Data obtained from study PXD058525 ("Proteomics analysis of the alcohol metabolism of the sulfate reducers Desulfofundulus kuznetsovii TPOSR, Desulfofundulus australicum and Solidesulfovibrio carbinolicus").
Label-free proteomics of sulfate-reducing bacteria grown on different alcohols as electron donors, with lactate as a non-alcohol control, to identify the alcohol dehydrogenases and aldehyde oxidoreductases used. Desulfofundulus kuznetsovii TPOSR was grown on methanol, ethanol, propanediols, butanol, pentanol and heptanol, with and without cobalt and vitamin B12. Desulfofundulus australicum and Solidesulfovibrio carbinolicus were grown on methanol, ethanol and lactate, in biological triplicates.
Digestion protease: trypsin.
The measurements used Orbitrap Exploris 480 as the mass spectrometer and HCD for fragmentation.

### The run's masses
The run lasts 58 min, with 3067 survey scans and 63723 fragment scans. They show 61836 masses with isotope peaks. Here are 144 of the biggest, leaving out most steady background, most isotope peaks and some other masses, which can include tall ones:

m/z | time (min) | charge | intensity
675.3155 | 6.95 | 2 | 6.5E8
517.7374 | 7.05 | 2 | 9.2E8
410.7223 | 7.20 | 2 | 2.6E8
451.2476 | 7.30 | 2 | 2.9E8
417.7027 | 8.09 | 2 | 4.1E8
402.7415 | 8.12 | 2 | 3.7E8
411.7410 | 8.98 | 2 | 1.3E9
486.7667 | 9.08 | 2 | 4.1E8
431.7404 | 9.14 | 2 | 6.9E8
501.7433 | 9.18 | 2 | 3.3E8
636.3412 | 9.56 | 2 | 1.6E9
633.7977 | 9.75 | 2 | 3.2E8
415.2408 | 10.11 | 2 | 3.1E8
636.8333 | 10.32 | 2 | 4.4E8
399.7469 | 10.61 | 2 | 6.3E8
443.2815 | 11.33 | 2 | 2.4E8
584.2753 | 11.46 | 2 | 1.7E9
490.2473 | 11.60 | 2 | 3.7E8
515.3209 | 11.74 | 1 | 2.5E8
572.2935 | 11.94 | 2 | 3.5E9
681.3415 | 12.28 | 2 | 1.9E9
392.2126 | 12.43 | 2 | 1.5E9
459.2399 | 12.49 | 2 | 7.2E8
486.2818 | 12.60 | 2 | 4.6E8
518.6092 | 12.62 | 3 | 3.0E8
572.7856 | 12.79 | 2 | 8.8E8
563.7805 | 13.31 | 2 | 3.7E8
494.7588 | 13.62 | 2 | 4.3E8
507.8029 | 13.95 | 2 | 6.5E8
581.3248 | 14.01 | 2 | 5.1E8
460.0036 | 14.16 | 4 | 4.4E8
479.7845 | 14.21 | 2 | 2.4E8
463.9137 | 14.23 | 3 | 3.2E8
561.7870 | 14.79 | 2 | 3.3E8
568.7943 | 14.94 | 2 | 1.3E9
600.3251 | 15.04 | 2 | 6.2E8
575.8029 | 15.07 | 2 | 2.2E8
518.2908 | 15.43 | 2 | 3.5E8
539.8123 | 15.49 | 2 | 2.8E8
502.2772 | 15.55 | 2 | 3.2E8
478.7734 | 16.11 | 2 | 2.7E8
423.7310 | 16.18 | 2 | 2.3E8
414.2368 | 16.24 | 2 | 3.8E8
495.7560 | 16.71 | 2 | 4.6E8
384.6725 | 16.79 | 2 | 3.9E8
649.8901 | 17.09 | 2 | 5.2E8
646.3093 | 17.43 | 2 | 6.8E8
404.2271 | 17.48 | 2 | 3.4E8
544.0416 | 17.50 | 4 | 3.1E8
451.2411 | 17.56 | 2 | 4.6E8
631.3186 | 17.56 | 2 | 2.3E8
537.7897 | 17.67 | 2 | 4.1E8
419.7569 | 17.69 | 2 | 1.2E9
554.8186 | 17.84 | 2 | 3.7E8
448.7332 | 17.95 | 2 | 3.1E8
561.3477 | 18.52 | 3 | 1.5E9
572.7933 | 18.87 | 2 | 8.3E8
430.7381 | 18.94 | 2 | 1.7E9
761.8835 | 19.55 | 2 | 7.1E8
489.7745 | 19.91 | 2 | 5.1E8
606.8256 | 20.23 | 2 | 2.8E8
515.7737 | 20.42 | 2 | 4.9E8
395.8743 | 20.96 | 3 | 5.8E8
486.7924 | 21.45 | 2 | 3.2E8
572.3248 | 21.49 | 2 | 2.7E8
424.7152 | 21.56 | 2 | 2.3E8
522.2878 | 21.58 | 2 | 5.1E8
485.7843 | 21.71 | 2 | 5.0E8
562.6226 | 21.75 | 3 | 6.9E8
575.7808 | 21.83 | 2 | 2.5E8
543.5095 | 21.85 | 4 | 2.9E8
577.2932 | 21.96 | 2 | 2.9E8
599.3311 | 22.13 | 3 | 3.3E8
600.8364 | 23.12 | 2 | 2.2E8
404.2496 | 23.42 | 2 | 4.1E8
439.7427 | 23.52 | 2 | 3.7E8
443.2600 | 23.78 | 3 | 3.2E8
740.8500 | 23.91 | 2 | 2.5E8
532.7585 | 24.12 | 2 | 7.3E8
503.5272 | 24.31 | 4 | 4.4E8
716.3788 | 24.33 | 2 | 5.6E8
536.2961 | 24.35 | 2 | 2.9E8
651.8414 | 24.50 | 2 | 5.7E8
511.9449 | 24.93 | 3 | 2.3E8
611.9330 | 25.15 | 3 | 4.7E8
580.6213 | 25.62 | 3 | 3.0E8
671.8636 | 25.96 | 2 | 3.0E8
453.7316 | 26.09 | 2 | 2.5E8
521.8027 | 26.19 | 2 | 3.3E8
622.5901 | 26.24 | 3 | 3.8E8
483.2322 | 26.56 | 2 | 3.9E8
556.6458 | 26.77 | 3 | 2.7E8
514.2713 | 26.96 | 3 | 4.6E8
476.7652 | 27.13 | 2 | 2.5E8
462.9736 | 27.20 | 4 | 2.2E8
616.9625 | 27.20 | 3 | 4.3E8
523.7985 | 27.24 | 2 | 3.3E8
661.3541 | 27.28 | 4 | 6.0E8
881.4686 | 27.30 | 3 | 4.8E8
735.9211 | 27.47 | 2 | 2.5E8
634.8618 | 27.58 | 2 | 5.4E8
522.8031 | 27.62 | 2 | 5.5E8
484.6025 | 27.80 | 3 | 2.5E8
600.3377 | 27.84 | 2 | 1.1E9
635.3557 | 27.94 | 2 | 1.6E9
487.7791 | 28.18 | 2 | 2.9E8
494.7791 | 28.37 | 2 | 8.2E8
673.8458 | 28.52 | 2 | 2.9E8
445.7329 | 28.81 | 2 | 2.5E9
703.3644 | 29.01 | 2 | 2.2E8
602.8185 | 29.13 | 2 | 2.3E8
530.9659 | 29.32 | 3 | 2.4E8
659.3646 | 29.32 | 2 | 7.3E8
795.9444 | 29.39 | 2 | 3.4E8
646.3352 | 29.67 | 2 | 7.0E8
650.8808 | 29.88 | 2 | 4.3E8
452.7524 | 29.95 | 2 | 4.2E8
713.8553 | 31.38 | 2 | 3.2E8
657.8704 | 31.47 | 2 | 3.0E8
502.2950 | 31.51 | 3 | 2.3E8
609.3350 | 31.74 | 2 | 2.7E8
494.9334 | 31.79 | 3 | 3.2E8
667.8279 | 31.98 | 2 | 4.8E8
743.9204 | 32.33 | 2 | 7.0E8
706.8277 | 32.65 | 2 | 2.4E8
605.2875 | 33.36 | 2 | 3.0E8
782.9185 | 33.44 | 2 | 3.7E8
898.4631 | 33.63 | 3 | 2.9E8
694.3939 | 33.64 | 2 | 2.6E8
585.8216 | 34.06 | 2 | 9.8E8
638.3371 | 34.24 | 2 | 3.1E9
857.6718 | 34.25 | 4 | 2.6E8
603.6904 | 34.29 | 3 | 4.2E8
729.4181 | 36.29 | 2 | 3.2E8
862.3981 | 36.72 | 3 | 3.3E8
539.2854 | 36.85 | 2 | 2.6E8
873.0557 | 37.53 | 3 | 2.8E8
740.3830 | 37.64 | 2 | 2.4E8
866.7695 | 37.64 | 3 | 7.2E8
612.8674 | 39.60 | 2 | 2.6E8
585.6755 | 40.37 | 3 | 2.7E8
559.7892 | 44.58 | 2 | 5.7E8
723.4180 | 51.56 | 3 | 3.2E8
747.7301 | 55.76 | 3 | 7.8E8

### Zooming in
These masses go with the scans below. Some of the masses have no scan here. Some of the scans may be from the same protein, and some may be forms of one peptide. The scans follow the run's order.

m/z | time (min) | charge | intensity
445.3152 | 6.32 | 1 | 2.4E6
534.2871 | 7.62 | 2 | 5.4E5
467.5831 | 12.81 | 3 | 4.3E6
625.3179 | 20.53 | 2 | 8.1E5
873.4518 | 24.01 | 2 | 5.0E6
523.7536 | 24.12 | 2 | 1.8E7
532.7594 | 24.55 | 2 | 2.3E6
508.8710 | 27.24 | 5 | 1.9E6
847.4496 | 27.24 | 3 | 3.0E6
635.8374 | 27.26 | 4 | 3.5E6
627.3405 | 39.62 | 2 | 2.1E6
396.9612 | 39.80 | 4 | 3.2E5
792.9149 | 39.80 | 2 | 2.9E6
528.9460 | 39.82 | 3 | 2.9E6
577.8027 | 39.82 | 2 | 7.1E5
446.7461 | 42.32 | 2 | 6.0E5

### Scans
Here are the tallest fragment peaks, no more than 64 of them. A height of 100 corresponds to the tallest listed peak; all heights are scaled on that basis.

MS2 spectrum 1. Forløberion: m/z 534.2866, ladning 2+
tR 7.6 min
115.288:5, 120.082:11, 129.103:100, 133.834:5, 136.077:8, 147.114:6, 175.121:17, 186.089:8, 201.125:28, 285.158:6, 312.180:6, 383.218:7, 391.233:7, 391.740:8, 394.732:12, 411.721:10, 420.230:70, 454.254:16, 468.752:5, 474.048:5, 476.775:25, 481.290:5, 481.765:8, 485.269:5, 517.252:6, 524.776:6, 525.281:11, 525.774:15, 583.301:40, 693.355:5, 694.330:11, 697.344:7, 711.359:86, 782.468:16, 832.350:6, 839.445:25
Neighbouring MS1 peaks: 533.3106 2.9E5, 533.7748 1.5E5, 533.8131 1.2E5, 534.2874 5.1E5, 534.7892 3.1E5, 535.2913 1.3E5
Leading candidate: DIKQEAAHR, probability 0.99
Protein: Dissimilatory-type sulfite reductase subunit alpha (dsrA, A0A4P6I528, Solidesulfovibrio carbinolicus)
Fragment annotation:
175.121  y1
312.180  y2
383.218  y3
454.254  y4
583.301  y5
711.359  y6
839.445  y7
420.230  y7^2+
476.775  y8^2+
485.269  b4
693.355  y6-H2O
694.330  y6-NH3
411.721  y7-NH3^2+
201.125  a2
525.281  parent-H2O^2+
525.774  parent-NH3^2+

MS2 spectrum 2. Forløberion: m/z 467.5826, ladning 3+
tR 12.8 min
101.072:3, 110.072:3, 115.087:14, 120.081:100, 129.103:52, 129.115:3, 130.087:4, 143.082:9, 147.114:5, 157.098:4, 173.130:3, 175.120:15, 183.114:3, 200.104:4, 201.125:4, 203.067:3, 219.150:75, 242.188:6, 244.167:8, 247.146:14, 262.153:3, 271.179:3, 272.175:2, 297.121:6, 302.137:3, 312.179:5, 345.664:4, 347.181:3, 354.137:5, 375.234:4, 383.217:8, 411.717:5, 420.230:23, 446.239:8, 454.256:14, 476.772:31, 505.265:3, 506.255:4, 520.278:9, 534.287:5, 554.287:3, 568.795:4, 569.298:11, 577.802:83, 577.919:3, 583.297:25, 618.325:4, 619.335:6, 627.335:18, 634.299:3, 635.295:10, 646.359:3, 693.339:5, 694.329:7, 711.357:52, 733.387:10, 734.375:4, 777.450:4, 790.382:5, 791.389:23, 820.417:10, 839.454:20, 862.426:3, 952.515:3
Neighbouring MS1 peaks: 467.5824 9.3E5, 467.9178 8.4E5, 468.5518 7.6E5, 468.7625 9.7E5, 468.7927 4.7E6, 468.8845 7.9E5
Compared with scan 1, this peptide measures about 333.17 Da heavier. Recurring here: scan 1's y2, y3, y4, y5, y6, y7, y7^2+ and y8^2+.
Leading candidate: FVSDIKQEAAHR, probability 0.99
Protein: Dissimilatory-type sulfite reductase subunit alpha (dsrA, A0A4P6I528, Solidesulfovibrio carbinolicus)
Fragment annotation:
175.120  y1
312.179  y2
383.217  y3
454.256  y4
583.297  y5
711.357  y6
839.454  y7
420.230  y7^2+
476.772  y8^2+
534.287  y9^2+
577.802  y10^2+
627.335  y11^2+
247.146  b2
693.339  y6-H2O
694.329  y6-NH3
347.181  y6-H2O^2+
411.717  y7-NH3^2+
568.795  y10-H2O^2+
618.325  y11-H2O^2+
219.150  a2
115.087  internal AA-CO
143.082  internal AA
203.067  internal SD
242.188  internal IK
302.137  internal VSD
101.072  imm Q
110.072  imm H
120.081  imm F
129.115  imm R

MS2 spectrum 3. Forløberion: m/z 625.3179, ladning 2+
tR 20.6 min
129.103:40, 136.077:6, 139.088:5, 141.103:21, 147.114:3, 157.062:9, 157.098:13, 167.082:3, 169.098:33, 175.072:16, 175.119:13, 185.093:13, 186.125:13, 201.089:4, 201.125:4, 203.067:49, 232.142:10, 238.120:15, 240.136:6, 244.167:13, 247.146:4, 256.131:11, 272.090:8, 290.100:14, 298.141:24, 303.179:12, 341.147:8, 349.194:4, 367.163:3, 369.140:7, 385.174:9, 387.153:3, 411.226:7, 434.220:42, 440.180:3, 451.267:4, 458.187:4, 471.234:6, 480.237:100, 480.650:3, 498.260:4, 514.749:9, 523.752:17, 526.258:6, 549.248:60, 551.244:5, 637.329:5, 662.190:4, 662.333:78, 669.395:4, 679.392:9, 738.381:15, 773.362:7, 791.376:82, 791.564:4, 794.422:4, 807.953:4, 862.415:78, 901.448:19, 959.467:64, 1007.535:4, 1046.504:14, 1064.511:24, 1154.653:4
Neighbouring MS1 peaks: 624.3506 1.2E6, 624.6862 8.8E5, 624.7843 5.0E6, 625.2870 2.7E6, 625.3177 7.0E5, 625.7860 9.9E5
Leading candidate: GKYYTADYLR, probability 0.99
Protein: Dissimilatory-type sulfite reductase subunit alpha (dsrA, A0A4P6I528, Solidesulfovibrio carbinolicus)
Fragment annotation:
175.119  y1
451.267  y3
637.329  y5
738.381  y6
901.448  y7
1064.511  y8
186.125  b2
1046.504  y8-H2O
523.752  y8-H2O^2+
169.098  b2-NH3
136.077  imm Y

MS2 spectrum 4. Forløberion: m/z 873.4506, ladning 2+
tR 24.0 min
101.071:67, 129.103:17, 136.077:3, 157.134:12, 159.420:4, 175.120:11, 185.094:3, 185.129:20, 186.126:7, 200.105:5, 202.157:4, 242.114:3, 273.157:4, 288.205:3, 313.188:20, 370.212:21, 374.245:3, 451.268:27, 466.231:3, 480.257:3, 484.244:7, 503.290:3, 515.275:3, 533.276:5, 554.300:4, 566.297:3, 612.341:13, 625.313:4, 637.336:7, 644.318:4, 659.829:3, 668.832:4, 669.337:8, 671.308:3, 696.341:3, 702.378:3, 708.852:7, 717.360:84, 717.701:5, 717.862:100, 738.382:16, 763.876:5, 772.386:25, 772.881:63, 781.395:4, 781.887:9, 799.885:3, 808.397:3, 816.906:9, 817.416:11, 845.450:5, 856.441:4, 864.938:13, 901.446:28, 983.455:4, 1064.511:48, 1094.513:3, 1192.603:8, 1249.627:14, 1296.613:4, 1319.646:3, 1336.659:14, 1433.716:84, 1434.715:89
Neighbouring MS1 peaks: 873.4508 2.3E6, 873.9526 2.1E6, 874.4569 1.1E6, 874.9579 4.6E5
Relative to scan 3, this peptide measures about 496.27 Da heavier. Shared peaks include that scan's y1, y3, y5, y6, y7 and y8.
Leading candidate: LAQPSGKYYTADYLR, probability 0.99
Protein: Dissimilatory-type sulfite reductase subunit alpha (dsrA, A0A4P6I528, Solidesulfovibrio carbinolicus)
Fragment annotation:
175.120  y1
288.205  y2
451.268  y3
566.297  y4
637.336  y5
738.382  y6
901.446  y7
1064.511  y8
1192.603  y9
1249.627  y10
625.313  y10^2+
1336.659  y11
668.832  y11^2+
1433.716  y12
717.360  y12^2+
781.395  y13^2+
816.906  y14^2+
185.129  b2
313.188  b3
554.300  b6
845.450  b8
1319.646  y11-NH3
659.829  y11-H2O^2+
708.852  y12-NH3^2+
772.386  y13-H2O^2+
772.881  y13-NH3^2+
808.397  y14-NH3^2+
157.134  a2
864.938  parent-NH3^2+
185.094  internal PS
186.126  internal GK
200.105  internal AQ
242.114  internal PSG
273.157  internal SGK
370.212  internal PSGK
533.276  internal PSGKY
696.341  internal PSGKYY
101.071  imm Q
136.077  imm Y
717.862  y12^2+ M+1
1434.715  y12 M+1

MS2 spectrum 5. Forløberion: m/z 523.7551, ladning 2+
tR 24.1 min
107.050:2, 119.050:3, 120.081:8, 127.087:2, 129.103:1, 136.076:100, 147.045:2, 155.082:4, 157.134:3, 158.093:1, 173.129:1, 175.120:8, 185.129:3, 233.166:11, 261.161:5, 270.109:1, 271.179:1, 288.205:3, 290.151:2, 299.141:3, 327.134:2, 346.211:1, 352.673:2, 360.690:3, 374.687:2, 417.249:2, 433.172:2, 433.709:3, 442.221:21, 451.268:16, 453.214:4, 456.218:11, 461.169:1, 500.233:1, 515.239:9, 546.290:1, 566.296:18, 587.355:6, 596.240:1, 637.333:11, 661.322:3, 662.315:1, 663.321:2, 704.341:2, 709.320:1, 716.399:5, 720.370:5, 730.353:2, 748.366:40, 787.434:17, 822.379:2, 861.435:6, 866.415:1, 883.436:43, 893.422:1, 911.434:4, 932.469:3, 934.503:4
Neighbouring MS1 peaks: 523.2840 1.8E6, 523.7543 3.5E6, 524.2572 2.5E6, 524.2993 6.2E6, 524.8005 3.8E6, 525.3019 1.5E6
Relative to scan 3, the neutral mass is about 203.13 Da lighter. Shared peaks include that scan's y1, y3 and y5.
Leading candidate: YYT[Dehydrated]ADYLR, probability 0.90
Protein: Dissimilatory-type sulfite reductase subunit alpha (dsrA, A0A4P6I528, Solidesulfovibrio carbinolicus)
Fragment annotation:
175.120  y1
288.205  y2
451.268  y3
566.296  y4
637.333  y5
720.370  y6
360.690  y6^2+
883.436  y7
442.221  y7^2+
327.134  b2
596.240  b5
158.093  y1-NH3
271.179  y2-NH3
866.415  y7-NH3
433.709  y7-NH3^2+
299.141  a2
515.239  parent-NH3^2+
127.087  internal T[Dehydrated]A-CO
155.082  internal T[Dehydrated]A
270.109  internal T[Dehydrated]AD
433.172  internal YT[Dehydrated]AD
136.076  imm Y

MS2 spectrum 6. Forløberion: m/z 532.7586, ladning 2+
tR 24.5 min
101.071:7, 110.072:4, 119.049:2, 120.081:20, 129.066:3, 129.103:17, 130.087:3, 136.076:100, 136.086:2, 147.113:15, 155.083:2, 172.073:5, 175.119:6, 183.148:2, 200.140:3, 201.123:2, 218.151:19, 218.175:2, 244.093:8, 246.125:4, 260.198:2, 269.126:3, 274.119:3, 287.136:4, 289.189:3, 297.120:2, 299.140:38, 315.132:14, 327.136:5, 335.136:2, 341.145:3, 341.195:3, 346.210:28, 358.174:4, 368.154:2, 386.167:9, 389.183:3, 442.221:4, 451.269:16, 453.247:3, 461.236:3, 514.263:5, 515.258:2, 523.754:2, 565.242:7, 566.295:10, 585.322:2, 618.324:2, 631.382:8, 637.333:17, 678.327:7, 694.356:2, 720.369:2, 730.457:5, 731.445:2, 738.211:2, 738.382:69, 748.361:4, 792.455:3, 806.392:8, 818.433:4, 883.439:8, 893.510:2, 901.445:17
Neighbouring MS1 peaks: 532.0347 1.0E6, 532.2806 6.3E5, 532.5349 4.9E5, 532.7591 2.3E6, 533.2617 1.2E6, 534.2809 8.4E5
Against scan 5, the neutral mass is about 18.01 Da heavier. The peaks in common include that scan's b2, y1, y3, y4 and y5. Moved by the same mass: scan 5's y6 to 738.382, y7 to 901.445.
Leading candidate: YYTADYLR, probability 0.99
Protein: Dissimilatory-type sulfite reductase subunit alpha (dsrA, A0A4P6I528, Solidesulfovibrio carbinolicus)
Fragment annotation:
175.119  y1
451.269  y3
566.295  y4
637.333  y5
738.382  y6
901.445  y7
327.136  b2
720.369  y6-H2O
883.439  y7-H2O
442.221  y7-H2O^2+
299.140  a2
523.754  parent-H2O^2+
136.076  imm Y

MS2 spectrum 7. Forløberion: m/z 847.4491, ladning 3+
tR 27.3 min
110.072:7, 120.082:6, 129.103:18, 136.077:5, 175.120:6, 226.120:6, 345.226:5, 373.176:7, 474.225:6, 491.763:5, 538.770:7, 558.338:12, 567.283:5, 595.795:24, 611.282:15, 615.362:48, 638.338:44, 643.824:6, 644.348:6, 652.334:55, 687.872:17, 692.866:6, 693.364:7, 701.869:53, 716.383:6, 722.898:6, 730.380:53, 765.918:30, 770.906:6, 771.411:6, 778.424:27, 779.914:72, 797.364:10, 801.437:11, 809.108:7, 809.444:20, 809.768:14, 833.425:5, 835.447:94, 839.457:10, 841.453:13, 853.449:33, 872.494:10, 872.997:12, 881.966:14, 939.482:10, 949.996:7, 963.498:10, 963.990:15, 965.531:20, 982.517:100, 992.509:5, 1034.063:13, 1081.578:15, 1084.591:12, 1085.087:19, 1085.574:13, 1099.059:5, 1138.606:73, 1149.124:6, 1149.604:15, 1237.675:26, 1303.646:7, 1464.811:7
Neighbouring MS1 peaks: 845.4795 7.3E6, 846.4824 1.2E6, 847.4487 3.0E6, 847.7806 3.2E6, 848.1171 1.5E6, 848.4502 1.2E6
Leading candidate: DKETHWK[Methyl]HGGIVGVFGYGGGVIGR, probability 0.90
Protein: Dissimilatory-type sulfite reductase subunit alpha (dsrA, A0A4P6I528, Solidesulfovibrio carbinolicus)
Fragment annotation:
175.120  y1
345.226  y3
558.338  y6
615.362  y7
778.424  y8
835.447  y9
982.517  y10
491.763  y10^2+
1081.578  y11
1138.606  y12
1237.675  y13
1464.811  y16
801.437  y17^2+
872.494  y18^2+
965.531  y19^2+
1034.063  y20^2+
1084.591  y21^2+
809.108  y23^3+
373.176  b3
474.225  b4
611.282  b5
797.364  b6
939.482  b7
538.770  b8^2+
567.283  b9^2+
595.795  b10^2+
652.334  b11^2+
701.869  b12^2+
730.380  b13^2+
779.914  b14^2+
853.449  b15^2+
881.966  b16^2+
963.498  b17^2+
226.120  b2-H2O
643.824  b11-NH3^2+
692.866  b12-H2O^2+
770.906  b14-H2O^2+
841.453  parent-H2O^3+
110.072  imm H
120.082  imm F
136.077  imm Y
693.364  b12-H2O^2+ M+1
771.411  b14-H2O^2+ M+1
872.997  y18^2+ M+1
1085.087  y21^2+ M+1

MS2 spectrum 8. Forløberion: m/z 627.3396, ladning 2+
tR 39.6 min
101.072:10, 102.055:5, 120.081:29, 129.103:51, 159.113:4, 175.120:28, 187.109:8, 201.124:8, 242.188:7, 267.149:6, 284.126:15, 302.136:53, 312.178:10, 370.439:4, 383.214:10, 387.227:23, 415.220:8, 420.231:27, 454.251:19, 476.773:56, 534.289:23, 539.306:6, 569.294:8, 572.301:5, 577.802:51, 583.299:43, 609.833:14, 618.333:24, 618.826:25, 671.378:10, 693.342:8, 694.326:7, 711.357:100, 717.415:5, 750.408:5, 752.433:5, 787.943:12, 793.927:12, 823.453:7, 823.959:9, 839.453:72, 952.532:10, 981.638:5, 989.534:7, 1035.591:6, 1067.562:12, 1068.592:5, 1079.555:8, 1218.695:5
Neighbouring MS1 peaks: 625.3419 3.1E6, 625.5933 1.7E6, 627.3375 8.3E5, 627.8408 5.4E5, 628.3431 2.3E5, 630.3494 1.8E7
Against scan 2, the neutral mass is about 147.06 Da lighter. The peaks in common include that scan's y4, y5, y6, y7, y7^2+, y8^2+, y9^2+ and y10^2+.
Leading candidate: VSDIKQEAAHR, probability 0.99
Protein: Dissimilatory-type sulfite reductase subunit alpha (dsrA, A0A4P6I528, Solidesulfovibrio carbinolicus)
Fragment annotation:
175.120  y1
312.178  y2
383.214  y3
454.251  y4
583.299  y5
711.357  y6
839.453  y7
420.231  y7^2+
952.532  y8
476.773  y8^2+
1067.562  y9
534.289  y9^2+
577.802  y10^2+
187.109  b2
302.136  b3
415.220  b4
671.378  b6
1079.555  b10
693.342  y6-H2O
694.326  y6-NH3
569.294  y10-NH3^2+
284.126  b3-H2O
159.113  a2
387.227  a4
618.333  parent-H2O^2+
618.826  parent-NH3^2+
242.188  internal IK
101.072  imm Q
102.055  imm E

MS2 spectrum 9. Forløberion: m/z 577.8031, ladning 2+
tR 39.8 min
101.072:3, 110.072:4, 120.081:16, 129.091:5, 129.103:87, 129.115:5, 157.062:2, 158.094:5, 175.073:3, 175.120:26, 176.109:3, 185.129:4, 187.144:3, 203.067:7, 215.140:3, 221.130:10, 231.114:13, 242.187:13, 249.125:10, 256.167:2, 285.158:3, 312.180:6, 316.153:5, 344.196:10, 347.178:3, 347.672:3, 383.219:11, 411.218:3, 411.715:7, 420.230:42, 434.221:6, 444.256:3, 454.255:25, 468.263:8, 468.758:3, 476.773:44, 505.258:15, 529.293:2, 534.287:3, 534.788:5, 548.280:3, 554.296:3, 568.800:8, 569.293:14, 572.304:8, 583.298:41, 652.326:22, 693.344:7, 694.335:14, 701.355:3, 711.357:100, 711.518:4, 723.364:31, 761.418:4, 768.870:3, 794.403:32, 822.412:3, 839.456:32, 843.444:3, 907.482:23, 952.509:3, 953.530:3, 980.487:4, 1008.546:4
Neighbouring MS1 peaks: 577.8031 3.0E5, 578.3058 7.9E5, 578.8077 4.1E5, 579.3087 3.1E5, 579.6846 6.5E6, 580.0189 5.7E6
Against scan 1, this peptide measures about 87.03 Da heavier. Recurring here: scan 1's y2, y3, y4, y5, y6, y7, y7^2+ and y8^2+. Moved by the same mass: scan 1's b4 to 572.304 (b5 here).
Leading candidate: SDIKQEAAHR, probability 0.99
Protein: Dissimilatory-type sulfite reductase subunit alpha (dsrA, A0A4P6I528, Solidesulfovibrio carbinolicus)
Fragment annotation:
175.120  y1
312.180  y2
383.219  y3
454.255  y4
583.298  y5
711.357  y6
839.456  y7
420.230  y7^2+
476.773  y8^2+
534.287  y9^2+
203.067  b2
316.153  b3
572.304  b5
701.355  b6
980.487  b9
158.094  y1-NH3
693.344  y6-H2O
694.335  y6-NH3
347.178  y6-H2O^2+
347.672  y6-NH3^2+
411.715  y7-NH3^2+
468.263  y8-NH3^2+
554.296  b5-H2O
175.073  a2
568.800  parent-H2O^2+
569.293  parent-NH3^2+
242.187  internal IK
101.072  imm Q
110.072  imm H
129.115  imm R

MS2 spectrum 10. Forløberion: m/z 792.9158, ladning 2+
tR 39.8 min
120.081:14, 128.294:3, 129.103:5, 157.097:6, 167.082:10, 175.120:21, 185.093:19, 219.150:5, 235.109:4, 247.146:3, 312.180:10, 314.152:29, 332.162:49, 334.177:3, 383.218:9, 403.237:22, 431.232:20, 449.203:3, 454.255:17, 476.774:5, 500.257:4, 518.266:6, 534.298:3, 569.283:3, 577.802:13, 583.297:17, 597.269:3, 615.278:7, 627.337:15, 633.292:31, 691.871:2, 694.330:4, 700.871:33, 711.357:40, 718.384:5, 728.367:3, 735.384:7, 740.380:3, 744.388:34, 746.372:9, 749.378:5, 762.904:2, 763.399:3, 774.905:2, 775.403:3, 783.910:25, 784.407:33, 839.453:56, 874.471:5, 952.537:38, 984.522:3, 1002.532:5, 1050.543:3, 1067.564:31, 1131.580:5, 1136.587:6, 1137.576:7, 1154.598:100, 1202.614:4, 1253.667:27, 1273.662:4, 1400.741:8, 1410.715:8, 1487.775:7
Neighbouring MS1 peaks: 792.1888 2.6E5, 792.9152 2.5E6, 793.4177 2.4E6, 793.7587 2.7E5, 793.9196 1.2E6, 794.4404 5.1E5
Compared with scan 2, the neutral mass is about 184.09 Da heavier. The peaks in common include scan 2's y3, y4, y5, y6, y7, y8^2+, y10^2+ and y11^2+. Shifted by that mass: that scan's b2 to 431.232 (b4 here).
Leading candidate: PSFVSDIKQEAAHR, probability 0.99
Protein: Dissimilatory-type sulfite reductase subunit alpha (dsrA, A0A4P6I528, Solidesulfovibrio carbinolicus)
Fragment annotation:
175.120  y1
312.180  y2
383.218  y3
454.255  y4
583.297  y5
711.357  y6
839.453  y7
952.537  y8
476.774  y8^2+
1067.564  y9
1154.598  y10
577.802  y10^2+
1253.667  y11
627.337  y11^2+
1400.741  y12
700.871  y12^2+
1487.775  y13
744.388  y13^2+
185.093  b2
332.162  b3
431.232  b4
518.266  b5
633.292  b6
746.372  b7
874.471  b8
1002.532  b9
1131.580  b10
1202.614  b11
1410.715  b13
694.330  y6-NH3
1050.543  y9-NH3
1136.587  y10-H2O
1137.576  y10-NH3
569.283  y10-NH3^2+
691.871  y12-H2O^2+
735.384  y13-H2O^2+
167.082  b2-H2O
314.152  b3-H2O
500.257  b5-H2O
615.278  b6-H2O
728.367  b7-H2O
984.522  b9-H2O
157.097  a2
403.237  a4
718.384  a7
783.910  parent-H2O^2+
784.407  parent-NH3^2+
219.150  internal FV-CO
235.109  internal SF
247.146  internal FV
334.177  internal SFV
449.203  internal FVSD
120.081  imm F

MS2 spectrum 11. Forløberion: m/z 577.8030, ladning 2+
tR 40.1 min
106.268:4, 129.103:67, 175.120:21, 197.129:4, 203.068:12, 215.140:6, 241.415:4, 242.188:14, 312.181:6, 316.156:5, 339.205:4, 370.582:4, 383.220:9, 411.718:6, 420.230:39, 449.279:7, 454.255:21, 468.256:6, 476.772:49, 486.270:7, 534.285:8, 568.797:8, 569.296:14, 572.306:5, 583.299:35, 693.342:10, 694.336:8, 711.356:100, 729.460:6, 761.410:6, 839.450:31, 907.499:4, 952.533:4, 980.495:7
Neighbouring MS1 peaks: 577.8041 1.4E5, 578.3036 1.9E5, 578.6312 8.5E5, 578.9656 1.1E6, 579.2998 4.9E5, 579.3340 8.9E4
The same precursor as scan 9 and at about the same time. Shared peaks include that scan's y3, y4, y5, y6, y7, y7^2+, y8^2+ and y9^2+.
Leading candidate: SDIKQEAAHR, probability 0.99
Protein: Dissimilatory-type sulfite reductase subunit alpha (dsrA, A0A4P6I528, Solidesulfovibrio carbinolicus)
Fragment annotation:
175.120  y1
312.181  y2
383.220  y3
454.255  y4
583.299  y5
711.356  y6
839.450  y7
420.230  y7^2+
952.533  y8
476.772  y8^2+
534.285  y9^2+
203.068  b2
316.156  b3
572.306  b5
980.495  b9
693.342  y6-H2O
694.336  y6-NH3
411.718  y7-NH3^2+
468.256  y8-NH3^2+
568.797  parent-H2O^2+
569.296  parent-NH3^2+
242.188  internal IK

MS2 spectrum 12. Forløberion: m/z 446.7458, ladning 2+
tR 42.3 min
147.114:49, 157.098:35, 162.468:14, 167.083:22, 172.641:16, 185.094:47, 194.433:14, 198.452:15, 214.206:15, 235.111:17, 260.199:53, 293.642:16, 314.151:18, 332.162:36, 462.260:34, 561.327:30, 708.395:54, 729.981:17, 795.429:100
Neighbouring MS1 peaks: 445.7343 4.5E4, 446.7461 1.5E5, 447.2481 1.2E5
Against scan 10, the neutral mass is about 692.34 Da lighter. The peaks in common include that scan's b2 and b3. Moved by the same mass: scan 10's y7 to 147.114 (y1 here), y8 to 260.199 (y2 here), y10 to 462.260 (y4 here), y11 to 561.327 (y5 here), y12 to 708.395 (y6 here).
Leading candidate: PSFVSDIK, probability 0.99
Protein: Dissimilatory-type sulfite reductase subunit alpha (dsrA, A0A4P6I528, Solidesulfovibrio carbinolicus)
Fragment annotation:
147.114  y1
260.199  y2
462.260  y4
561.327  y5
708.395  y6
795.429  y7
185.094  b2
332.162  b3
167.083  b2-H2O
314.151  b3-H2O
157.098  a2
235.111  internal SF

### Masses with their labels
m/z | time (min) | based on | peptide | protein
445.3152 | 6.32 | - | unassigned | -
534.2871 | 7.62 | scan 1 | DIKQEAAHR | dsrA
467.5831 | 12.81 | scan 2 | FVSDIKQEAAHR | dsrA
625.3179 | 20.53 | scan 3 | GKYYTADYLR | dsrA
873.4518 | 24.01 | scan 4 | LAQPSGKYYTADYLR | dsrA
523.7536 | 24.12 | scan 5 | YYT[Dehydrated]ADYLR | dsrA
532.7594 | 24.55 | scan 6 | YYTADYLR | dsrA
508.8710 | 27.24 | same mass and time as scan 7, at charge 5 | DKETHWK[Methyl]HGGIVGVFGYGGGVIGR | dsrA
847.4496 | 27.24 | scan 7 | DKETHWK[Methyl]HGGIVGVFGYGGGVIGR | dsrA
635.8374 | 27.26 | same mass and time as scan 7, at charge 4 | DKETHWK[Methyl]HGGIVGVFGYGGGVIGR | dsrA
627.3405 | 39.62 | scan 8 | VSDIKQEAAHR | dsrA
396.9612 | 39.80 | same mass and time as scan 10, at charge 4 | PSFVSDIKQEAAHR | dsrA
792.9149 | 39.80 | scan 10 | PSFVSDIKQEAAHR | dsrA
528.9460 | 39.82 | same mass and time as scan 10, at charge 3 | PSFVSDIKQEAAHR | dsrA
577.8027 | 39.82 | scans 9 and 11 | SDIKQEAAHR | dsrA
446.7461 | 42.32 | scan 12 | PSFVSDIK | dsrA

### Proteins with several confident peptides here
- Scans 1, 2, 3, 4, 5, 6, 7, 8, 9, 10, 11 and 12: 10 peptides of Dissimilatory-type sulfite reductase subunit alpha (dsrA, A0A4P6I528, Solidesulfovibrio carbinolicus). These scans cover residues 18-31, 60-83 and 102-116 of its 437 residues.